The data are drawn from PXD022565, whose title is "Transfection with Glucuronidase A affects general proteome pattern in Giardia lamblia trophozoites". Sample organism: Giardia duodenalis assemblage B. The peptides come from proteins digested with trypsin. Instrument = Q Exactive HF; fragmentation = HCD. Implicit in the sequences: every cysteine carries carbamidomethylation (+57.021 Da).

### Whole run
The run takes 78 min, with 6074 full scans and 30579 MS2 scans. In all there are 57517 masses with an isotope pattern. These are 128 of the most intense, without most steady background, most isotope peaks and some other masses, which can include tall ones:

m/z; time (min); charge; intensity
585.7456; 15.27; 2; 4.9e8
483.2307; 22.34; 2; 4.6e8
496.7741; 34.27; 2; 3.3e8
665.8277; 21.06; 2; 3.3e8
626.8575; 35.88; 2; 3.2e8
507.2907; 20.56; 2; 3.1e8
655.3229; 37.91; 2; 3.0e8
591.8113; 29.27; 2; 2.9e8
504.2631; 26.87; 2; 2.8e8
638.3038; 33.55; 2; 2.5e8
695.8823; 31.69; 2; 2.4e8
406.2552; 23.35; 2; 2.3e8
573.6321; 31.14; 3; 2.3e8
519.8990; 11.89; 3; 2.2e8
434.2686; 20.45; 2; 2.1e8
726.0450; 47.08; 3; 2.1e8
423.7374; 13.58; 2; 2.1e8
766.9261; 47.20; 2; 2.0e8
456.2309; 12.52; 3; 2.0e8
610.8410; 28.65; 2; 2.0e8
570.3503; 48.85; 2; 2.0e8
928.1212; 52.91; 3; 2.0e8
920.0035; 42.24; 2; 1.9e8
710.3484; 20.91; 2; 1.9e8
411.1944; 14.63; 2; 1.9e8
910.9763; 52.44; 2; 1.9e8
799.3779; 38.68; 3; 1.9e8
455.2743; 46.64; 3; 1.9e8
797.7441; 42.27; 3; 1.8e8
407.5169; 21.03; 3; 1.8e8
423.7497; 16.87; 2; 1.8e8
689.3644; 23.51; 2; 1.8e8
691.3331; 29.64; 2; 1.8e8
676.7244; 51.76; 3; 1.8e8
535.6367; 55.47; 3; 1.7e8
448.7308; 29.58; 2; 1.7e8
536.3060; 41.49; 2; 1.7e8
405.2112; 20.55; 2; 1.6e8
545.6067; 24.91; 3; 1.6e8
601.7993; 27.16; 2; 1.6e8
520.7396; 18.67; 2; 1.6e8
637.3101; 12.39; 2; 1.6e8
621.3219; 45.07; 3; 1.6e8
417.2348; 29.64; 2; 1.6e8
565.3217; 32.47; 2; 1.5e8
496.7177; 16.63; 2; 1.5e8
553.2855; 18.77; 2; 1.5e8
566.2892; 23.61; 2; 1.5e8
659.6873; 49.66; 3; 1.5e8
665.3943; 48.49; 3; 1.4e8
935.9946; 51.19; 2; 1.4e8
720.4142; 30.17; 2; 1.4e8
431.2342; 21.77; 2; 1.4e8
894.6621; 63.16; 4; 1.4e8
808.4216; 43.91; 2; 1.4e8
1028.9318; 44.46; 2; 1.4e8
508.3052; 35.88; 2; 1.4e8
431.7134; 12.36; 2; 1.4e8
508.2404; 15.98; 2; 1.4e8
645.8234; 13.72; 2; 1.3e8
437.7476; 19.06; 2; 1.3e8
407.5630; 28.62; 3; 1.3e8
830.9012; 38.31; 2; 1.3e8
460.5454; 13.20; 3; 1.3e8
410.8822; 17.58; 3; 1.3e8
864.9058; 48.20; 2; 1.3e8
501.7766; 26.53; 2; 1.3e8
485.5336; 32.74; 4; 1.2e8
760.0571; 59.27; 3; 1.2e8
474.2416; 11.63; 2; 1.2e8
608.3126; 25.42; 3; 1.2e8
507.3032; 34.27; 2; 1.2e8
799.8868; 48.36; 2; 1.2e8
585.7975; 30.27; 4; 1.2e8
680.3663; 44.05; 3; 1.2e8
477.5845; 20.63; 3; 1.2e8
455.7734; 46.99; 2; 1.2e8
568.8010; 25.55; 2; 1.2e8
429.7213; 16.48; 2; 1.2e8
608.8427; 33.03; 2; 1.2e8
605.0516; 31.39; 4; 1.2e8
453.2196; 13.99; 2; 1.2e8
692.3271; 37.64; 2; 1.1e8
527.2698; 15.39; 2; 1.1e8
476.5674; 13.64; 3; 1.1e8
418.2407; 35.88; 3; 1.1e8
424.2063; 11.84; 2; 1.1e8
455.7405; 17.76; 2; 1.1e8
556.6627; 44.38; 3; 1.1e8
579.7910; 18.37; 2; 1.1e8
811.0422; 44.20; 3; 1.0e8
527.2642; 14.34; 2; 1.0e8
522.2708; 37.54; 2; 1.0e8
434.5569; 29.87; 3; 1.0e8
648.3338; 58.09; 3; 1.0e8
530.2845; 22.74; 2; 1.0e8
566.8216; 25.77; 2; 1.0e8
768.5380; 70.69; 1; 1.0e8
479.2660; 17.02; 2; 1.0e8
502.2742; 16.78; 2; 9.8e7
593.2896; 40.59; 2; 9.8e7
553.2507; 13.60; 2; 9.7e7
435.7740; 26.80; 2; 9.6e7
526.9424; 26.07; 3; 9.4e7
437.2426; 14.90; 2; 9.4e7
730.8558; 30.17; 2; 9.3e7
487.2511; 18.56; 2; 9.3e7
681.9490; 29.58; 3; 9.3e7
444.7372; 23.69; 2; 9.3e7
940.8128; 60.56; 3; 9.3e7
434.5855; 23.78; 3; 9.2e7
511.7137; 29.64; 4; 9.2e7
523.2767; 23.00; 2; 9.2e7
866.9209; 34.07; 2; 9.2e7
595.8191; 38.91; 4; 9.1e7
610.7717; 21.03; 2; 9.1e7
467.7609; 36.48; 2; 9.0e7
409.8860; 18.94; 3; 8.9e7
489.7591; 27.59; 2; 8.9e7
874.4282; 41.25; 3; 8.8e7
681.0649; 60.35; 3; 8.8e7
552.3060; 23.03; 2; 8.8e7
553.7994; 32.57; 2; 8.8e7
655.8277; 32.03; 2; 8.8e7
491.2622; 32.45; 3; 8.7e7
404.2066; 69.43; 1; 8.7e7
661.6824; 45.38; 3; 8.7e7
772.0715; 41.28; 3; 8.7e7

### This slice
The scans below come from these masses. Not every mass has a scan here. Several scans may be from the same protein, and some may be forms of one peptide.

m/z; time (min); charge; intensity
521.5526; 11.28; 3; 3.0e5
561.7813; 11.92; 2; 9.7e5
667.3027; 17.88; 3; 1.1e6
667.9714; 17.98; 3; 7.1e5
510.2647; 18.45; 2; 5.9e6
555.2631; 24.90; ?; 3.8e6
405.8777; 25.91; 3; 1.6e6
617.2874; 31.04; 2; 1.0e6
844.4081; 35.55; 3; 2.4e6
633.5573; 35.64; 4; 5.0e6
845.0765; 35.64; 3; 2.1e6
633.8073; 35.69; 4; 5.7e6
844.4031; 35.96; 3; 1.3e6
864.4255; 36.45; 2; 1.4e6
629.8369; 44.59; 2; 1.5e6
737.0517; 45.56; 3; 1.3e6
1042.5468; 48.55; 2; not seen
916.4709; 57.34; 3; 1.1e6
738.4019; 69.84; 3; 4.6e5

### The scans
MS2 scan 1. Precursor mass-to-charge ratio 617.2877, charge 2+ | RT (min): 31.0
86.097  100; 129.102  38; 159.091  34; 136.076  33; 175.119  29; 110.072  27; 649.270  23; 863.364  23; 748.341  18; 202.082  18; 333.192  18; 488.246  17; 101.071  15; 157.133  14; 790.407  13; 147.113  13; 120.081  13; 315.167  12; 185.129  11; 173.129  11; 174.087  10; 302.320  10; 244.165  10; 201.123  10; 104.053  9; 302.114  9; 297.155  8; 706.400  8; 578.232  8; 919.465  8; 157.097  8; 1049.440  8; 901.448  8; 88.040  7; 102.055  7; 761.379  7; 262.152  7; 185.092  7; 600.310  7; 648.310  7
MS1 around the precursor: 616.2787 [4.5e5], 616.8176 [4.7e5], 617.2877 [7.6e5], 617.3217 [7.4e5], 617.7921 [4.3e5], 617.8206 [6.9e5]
Suggested sequence: LAWDVANCER (almost certain, 99%)
Source protein: Cilia- and flagella-associated protein 53 (QR46_1952, A0A132NWL3)
Fragment matches:
86.097: imm(L/I)
159.091: imm(W)
175.119: y1
649.270: y5
863.364: y7
748.341: y6
157.133: a2
185.129: b2
302.114: int WD
578.232: y4
1049.440: y8
88.040: imm(D)
102.055: imm(E)

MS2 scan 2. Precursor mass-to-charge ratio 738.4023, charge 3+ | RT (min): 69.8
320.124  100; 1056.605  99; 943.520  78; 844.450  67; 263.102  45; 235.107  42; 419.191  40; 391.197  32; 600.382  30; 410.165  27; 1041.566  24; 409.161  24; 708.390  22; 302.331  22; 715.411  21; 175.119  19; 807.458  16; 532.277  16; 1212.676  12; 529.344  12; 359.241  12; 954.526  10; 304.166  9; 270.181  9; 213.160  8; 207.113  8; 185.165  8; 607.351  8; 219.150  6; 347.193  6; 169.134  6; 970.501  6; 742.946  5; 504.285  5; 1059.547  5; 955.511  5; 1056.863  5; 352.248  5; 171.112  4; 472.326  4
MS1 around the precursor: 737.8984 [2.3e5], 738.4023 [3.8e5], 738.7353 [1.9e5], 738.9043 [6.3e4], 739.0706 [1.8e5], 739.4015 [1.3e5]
Suggested sequence: LGLTQICTTAISFVTFLAEK (highly likely, 90%)
Fragment matches:
1041.566: y9
708.390: y6
807.458: y7
954.526: y8
347.193: y3
970.501: b9-18
1059.547: b10
171.112: b2
Probable second peptide in the scan: DFGVLVEDAGIALR (2+, m/z 737.90): y1 175.119, b2 263.102, b3 320.124, y3 359.241, b4 419.191, y4 472.326, y5 529.344, b5 532.277, y6 600.382, y7 715.411, y8 844.450, y9 943.520, y10 1056.605

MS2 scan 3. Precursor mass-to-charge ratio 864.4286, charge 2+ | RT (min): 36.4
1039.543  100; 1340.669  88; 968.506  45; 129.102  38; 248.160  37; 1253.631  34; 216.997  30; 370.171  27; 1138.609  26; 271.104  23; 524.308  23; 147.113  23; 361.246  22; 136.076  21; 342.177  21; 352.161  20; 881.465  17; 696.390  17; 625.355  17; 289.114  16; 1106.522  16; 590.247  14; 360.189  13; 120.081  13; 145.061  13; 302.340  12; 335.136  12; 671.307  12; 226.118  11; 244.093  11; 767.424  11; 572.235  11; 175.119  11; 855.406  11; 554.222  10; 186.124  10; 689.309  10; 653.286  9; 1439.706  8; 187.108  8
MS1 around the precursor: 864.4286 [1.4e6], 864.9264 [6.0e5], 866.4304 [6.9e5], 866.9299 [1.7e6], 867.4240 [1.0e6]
Suggested sequence: GSGSVSDVASNAATYITK (almost certain, 99%)
Fragment matches:
1039.543: y10
1340.669: y13
968.506: y9
129.102: y1-18
248.160: y2
1253.631: y12
370.171: b5-18
1138.609: y11
271.104: b4-18
524.308: y4
147.113: y1
361.246: y3
136.076: imm(Y)
881.465: y8
696.390: y6
625.355: y5
289.114: b4
590.247: b7
145.061: b2
767.424: y7
572.235: b7-18
689.309: b8
187.108: int SV

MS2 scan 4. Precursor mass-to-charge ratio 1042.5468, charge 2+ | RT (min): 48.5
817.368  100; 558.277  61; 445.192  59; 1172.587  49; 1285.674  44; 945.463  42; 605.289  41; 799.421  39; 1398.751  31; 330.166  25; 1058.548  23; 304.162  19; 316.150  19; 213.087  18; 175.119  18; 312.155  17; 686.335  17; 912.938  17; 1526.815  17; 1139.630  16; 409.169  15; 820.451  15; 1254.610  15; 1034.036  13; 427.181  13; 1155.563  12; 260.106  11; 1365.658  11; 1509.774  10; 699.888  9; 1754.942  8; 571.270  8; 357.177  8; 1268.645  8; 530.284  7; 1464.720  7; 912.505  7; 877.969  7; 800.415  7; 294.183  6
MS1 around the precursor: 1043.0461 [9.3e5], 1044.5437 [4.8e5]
Suggested sequence: [+42.0106]-STVDLQLLNLKPDATEER (almost certain, 99%)
Fragment matches:
817.368: y7
558.277: b5
445.192: b4
1172.587: y10
1285.674: y11
945.463: y8
605.289: y5
799.421: b7
1398.751: y12
330.166: b3
1058.548: y9
304.162: y2
316.150: int TVD
213.087: b2-18
175.119: y1
312.155: b3-18
686.335: b6
1526.815: y13
1139.630: b10
820.451: y14(2+)
1034.036: precursor-17(2+)
427.181: b4-18
1155.563: y10-17
699.888: y12(2+)
1754.942: y15
357.177: int DLQ
1268.645: y11-17
530.284: a5
912.505: b8
877.969: y15(2+)

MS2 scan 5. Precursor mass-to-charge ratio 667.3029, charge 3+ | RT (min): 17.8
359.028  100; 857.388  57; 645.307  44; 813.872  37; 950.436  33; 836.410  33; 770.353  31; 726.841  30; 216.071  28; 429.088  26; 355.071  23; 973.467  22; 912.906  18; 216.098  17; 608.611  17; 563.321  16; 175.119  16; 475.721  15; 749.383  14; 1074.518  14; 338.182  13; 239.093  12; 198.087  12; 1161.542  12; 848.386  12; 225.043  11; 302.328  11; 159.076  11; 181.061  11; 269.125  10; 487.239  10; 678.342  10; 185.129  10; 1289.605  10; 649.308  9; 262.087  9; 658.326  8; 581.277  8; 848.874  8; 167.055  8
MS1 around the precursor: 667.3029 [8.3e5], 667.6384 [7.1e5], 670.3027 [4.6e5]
Suggested sequence: ASQSSSYGASTHSADLTSSR (almost certain, 99%)
Fragment matches:
857.388: y17(2+)
645.307: y13(2+)
813.872: y16(2+)
836.410: y8
770.353: y15(2+)
726.841: y14(2+)
973.467: y9
912.906: y18-17(2+)
216.098: int SQ
563.321: y5
175.119: y1
749.383: y7
1074.518: y10
198.087: int SQ-18
1161.542: y11
848.386: y17-18(2+)
159.076: b2
269.125: b3-18
487.239: y9(2+)
678.342: y6
1289.605: y13
581.277: y11(2+)
848.874: y17-17(2+)

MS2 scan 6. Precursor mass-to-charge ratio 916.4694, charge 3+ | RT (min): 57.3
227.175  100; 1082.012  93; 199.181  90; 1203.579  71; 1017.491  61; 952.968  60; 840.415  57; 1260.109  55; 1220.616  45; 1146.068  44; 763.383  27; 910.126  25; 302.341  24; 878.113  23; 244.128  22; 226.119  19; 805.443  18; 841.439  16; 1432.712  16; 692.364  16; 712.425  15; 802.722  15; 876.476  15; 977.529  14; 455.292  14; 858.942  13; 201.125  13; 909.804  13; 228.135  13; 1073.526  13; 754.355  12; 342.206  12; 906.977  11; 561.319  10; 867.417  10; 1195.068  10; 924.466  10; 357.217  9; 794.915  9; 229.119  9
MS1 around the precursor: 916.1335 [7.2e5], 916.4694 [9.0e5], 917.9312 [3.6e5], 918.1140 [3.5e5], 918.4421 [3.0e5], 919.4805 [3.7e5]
Suggested sequence: LLLDKEEGMQRPDGWTALMMAALR isolated at M+2 (almost certain, 99%)
Fragment matches:
227.175: b2
1082.012: y19(2+)
199.181: a2
1203.579: y21(2+)
1017.491: y18(2+)
952.968: y17(2+)
840.415: y22(3+)
1260.109: y22(2+)
1220.616: y11
1146.068: y20(2+)
763.383: b13(2+)
910.126: precursor-17(3+)
878.113: y23(3+)
244.128: int DK
805.443: y7
1432.712: y13
692.364: y6
712.425: b6
802.722: y21(3+)
876.476: y8
977.529: y9
455.292: b4
858.942: y15(2+)
201.125: int LD-28
909.804: precursor-18(3+)
561.319: y5
1195.068: y21-17(2+)
924.466: y16(2+)
357.217: int LDK
794.915: y14(2+)
229.119: int LD

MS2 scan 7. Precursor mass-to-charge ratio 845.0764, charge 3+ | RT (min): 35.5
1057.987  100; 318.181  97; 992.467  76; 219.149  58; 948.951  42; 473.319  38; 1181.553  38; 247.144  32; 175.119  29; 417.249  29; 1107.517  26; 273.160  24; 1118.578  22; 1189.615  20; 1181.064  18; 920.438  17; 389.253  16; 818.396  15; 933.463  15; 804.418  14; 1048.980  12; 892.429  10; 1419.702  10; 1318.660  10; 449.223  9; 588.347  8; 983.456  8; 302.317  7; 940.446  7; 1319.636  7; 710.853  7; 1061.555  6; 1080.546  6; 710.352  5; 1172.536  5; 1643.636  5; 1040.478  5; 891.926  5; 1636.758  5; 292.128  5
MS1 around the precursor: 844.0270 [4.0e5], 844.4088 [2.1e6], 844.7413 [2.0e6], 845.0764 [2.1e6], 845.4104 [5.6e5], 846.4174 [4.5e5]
Suggested sequence: AVFVMSGGFSETEAGKESEDGLKR isolated at M+2 (almost certain, 99%)
Fragment matches:
1057.987: y20(2+)
318.181: b3
992.467: y19(2+)
219.149: int VF-28
948.951: y18(2+)
473.319: y4
247.144: int VF
175.119: y1
417.249: b4
1107.517: y21(2+)
1118.578: y10
1189.615: y11
1181.064: y22(2+)
920.438: y17(2+)
389.253: a4
818.396: y15(2+)
933.463: y8
804.418: y7
1048.980: y20-18(2+)
892.429: y16(2+)+i
1419.702: y13
1318.660: y12
588.347: y5
983.456: b10
940.446: y18-17(2+)
710.853: y13(2+)+i
1061.555: y9
710.352: y13(2+)
1172.536: y22-17(2+)
891.926: y16(2+)
292.128: int GFS

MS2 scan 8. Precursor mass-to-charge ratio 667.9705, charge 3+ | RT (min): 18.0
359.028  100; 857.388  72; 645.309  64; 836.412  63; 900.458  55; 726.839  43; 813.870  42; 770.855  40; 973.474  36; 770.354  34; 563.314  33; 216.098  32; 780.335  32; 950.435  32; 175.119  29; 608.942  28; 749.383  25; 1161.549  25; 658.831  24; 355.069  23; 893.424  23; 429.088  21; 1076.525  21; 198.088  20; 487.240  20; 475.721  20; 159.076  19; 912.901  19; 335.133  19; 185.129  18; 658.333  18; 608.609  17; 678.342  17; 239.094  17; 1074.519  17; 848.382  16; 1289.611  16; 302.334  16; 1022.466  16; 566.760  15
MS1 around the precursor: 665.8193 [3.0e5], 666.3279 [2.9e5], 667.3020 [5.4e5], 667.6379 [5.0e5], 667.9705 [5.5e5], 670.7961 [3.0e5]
Suggested sequence: ASQSSSYGASTHSADLTSSR isolated at M+2 (almost certain, 98%)
Fragment matches:
857.388: y17(2+)
645.309: y13(2+)
836.412: y8
726.839: y14(2+)
813.870: y16(2+)
770.855: y15(2+)+i
973.474: y9
770.354: y15(2+)
563.314: y5
216.098: int SQ
175.119: y1
749.383: y7
1161.549: y11
198.088: int SQ-18
487.240: y9(2+)
159.076: b2
912.901: y18-17(2+)
678.342: y6
1074.519: y10
848.382: y17-18(2+)
1289.611: y13

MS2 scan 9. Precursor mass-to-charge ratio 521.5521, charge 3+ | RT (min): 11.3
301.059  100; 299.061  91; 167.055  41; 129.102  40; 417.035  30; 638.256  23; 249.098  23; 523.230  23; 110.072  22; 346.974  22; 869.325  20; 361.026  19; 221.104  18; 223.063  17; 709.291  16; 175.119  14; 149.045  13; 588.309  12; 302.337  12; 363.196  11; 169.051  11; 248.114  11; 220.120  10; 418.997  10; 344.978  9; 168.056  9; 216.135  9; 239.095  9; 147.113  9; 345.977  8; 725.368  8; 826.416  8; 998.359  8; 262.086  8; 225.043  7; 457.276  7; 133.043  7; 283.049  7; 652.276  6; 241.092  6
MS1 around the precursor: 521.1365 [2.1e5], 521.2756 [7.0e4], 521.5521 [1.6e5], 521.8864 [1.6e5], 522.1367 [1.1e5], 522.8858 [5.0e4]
Suggested sequence: QHGNKECADCTSR (almost certain, 99%)
Fragment matches:
638.256: y5
249.098: b2-17
523.230: y4
110.072: imm(H)
869.325: y7
709.291: y6
175.119: y1
363.196: y3
248.114: b2-18
998.359: y8
133.043: imm(C(cam))

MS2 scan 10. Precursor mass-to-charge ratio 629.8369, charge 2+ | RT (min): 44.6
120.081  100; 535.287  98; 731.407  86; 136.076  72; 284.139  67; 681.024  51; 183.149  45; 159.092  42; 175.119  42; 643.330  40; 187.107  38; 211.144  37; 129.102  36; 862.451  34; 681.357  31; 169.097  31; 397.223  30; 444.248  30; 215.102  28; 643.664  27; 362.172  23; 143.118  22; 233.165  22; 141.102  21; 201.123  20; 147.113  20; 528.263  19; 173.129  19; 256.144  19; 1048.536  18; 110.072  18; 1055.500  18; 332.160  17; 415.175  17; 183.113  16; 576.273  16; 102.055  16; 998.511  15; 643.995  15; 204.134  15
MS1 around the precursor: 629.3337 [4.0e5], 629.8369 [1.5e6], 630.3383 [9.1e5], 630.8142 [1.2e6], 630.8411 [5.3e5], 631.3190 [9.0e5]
Suggested sequence: LPWMPVPAYGK (almost certain, 99%)
Fragment matches:
535.287: y5
731.407: y7
136.076: imm(Y)
284.139: int PW
183.149: a2
159.092: imm(W)
187.107: y2-17
211.144: b2
129.102: y1-18
862.451: y8
169.097: int PA
397.223: b3
141.102: int PA-28
147.113: y1
528.263: b4
256.144: int PW-28
1048.536: y9
332.160: int PAY
204.134: y2

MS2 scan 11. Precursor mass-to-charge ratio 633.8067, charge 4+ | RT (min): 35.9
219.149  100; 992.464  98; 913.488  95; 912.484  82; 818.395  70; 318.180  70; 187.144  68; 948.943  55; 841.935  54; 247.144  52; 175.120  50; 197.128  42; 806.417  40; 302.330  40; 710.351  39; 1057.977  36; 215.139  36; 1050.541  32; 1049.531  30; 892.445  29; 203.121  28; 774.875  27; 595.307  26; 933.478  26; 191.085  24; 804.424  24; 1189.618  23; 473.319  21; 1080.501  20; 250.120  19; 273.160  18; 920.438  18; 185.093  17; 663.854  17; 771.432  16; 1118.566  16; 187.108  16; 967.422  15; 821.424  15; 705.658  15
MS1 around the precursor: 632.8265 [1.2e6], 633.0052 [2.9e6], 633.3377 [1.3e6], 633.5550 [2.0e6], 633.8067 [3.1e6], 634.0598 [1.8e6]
Suggested sequence: AVFVMSGGFSETEAGKESEDGLKR isolated at M+1 (almost certain, 99%)
Fragment matches:
219.149: int VF-28
992.464: y19(2+)
818.395: y15(2+)
318.180: b3
948.943: y18(2+)
247.144: int VF
175.120: y1
710.351: y13(2+)
1057.977: y20(2+)
774.875: y14(2+)
595.307: y11(2+)
933.478: y8
804.424: y7
1189.618: y11
473.319: y4
920.438: y17(2+)
1118.566: y10
705.658: y20(3+)

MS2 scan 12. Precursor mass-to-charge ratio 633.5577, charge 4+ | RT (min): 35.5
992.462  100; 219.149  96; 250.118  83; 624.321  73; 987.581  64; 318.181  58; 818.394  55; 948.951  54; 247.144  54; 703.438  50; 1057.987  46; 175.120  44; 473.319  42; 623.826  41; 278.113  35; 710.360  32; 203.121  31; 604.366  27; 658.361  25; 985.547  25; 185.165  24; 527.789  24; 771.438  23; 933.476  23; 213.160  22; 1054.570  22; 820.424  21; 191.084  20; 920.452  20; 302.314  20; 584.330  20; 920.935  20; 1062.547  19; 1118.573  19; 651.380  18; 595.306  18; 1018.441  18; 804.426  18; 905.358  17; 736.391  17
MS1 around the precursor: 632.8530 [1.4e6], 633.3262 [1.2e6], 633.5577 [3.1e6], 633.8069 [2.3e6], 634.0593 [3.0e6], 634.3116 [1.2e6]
Suggested sequence: AVFVMSGGFSETEAGKESEDGLKR (almost certain, 99%)
Fragment matches:
992.462: y19(2+)
318.181: b3
818.394: y15(2+)
948.951: y18(2+)
1057.987: y20(2+)
175.120: y1
473.319: y4
710.360: y13(2+)
933.476: y8
920.452: y17(2+)
1118.573: y10
595.306: y11(2+)
804.426: y7

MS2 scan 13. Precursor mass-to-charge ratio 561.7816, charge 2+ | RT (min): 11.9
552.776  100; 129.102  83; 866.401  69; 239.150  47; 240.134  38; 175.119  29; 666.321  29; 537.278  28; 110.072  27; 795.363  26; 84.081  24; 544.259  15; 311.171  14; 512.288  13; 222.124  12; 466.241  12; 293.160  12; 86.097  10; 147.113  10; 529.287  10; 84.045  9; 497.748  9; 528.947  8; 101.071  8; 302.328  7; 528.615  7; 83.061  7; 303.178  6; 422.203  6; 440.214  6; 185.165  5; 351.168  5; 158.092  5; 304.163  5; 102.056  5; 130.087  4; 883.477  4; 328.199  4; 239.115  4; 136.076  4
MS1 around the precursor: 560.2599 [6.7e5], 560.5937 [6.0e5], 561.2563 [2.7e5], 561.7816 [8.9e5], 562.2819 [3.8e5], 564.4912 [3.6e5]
Suggested sequence: QKAEEAYQR (almost certain, 99%)
Source protein: Cilia- and flagella-associated protein 53 (QR46_1952, A0A132NWL3)
Fragment matches:
552.776: precursor-18(2+)
866.401: y7
239.150: b2-18
240.134: b2-17
175.119: y1
666.321: y5
537.278: y4
795.363: y6
84.081: imm(K-17)
311.171: b3-17
466.241: y3
84.045: imm(E-18)
497.748: y8(2+)
101.071: a1
303.178: y2
440.214: b4-17
158.092: y1-17
102.056: imm(E)
328.199: b3
136.076: imm(Y)

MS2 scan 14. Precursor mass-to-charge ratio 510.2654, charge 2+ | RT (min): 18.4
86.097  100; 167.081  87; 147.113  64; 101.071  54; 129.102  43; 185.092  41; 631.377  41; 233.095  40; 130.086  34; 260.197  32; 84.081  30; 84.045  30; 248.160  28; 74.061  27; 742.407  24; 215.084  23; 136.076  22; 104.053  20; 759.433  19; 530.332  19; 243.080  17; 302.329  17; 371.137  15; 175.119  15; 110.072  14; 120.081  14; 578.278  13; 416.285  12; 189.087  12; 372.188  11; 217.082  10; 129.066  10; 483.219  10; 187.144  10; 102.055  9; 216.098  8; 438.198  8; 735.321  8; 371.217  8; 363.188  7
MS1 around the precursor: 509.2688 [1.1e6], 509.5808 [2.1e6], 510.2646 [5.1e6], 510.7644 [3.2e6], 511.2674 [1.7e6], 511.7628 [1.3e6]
Suggested sequence: EMQTNGVIK (almost certain, 99%)
Fragment matches:
86.097: imm(L/I)
147.113: y1
101.071: imm(Q)
129.102: y1-18
631.377: y6
233.095: a2
130.086: y1-17
260.197: y2
84.081: imm(K-17)
84.045: imm(E-18)
74.061: imm(T)
742.407: y7-17
104.053: imm(M)
759.433: y7
530.332: y5
243.080: b2-18
371.137: b3-18
416.285: y4
372.188: int TNGV
102.055: a1
216.098: int TN
371.217: y7-18(2+)

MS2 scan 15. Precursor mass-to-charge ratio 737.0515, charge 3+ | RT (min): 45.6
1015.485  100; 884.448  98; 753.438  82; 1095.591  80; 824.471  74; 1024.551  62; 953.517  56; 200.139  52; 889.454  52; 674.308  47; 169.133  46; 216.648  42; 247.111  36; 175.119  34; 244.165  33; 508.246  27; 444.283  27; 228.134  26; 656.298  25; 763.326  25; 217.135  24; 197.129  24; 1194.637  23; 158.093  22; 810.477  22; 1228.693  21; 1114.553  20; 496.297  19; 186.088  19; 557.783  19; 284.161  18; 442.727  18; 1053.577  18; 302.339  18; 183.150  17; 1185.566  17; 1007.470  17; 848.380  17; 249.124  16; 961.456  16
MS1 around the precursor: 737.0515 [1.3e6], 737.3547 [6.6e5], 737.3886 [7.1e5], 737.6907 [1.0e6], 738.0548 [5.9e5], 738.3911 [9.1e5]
Suggested sequence: RDDSVTPLMVAAEAGSIHALR (almost certain, 99%)
Fragment matches:
1015.485: b9
884.448: b8
753.438: y7
1095.591: y11
824.471: y8
1024.551: y10
953.517: y9
674.308: b6
175.119: y1
508.246: b9(2+)
656.298: b6-18
158.093: y1-17
1114.553: b10
496.297: y4
557.783: b10(2+)
442.727: b8(2+)

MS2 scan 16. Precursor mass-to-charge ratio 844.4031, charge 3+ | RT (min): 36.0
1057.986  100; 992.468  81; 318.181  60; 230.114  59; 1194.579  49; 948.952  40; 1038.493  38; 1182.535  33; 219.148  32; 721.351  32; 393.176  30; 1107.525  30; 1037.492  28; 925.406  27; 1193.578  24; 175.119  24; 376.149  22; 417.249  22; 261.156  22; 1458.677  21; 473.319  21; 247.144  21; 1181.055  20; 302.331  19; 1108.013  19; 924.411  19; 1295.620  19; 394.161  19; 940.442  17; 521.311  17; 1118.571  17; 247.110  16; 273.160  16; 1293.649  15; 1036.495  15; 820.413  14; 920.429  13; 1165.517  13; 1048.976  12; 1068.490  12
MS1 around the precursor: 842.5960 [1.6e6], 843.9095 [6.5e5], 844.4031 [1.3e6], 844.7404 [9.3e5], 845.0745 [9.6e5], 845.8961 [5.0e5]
Same neutral mass as scan 12, at another charge and at about the same time. The peaks in common include scan 12's b3, y1, y4, y10, y18(2+), y19(2+) and y20(2+).
Suggested sequence: AVFVMSGGFSETEAGKESEDGLKR (highly likely, 90%)
Fragment matches:
1057.986: y20(2+)
992.468: y19(2+)
318.181: b3
948.952: y18(2+)
219.148: int VF-28
1107.525: y21(2+)
175.119: y1
417.249: b4
473.319: y4
247.144: int VF
1181.055: y22(2+)
940.442: y18-17(2+)
1118.571: y10
1048.976: y20-18(2+)

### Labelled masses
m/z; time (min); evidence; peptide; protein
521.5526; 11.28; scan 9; QHGNKECADCTSR; -
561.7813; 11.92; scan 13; QKAEEAYQR; Cilia- and flagella-associated protein 53 (A0A132NWL3)
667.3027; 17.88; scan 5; ASQSSSYGASTHSADLTSSR; -
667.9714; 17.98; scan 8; ASQSSSYGASTHSADLTSSR isolated at M+2; -
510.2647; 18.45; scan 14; EMQTNGVIK; -
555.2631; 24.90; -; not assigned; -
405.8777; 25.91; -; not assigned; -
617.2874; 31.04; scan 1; LAWDVANCER; Cilia- and flagella-associated protein 53 (A0A132NWL3)
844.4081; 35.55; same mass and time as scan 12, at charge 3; AVFVMSGGFSETEAGKESEDGLKR; -
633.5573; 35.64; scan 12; AVFVMSGGFSETEAGKESEDGLKR; -
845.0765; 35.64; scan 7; AVFVMSGGFSETEAGKESEDGLKR isolated at M+2; -
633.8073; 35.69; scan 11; AVFVMSGGFSETEAGKESEDGLKR isolated at M+1; -
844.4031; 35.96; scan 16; AVFVMSGGFSETEAGKESEDGLKR; -
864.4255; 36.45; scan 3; GSGSVSDVASNAATYITK; -
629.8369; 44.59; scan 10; LPWMPVPAYGK; -
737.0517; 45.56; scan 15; RDDSVTPLMVAAEAGSIHALR; -
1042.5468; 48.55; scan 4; [+42.0106]-STVDLQLLNLKPDATEER; -
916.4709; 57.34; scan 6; LLLDKEEGMQRPDGWTALMMAALR isolated at M+2; -
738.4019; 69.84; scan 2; LGLTQICTTAISFVTFLAEK; -

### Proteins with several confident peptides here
- Scans 1 and 13: 2 peptides of Cilia- and flagella-associated protein 53 (QR46_1952, A0A132NWL3). These scans cover residues 157-166 and 223-231 of its 500 residues.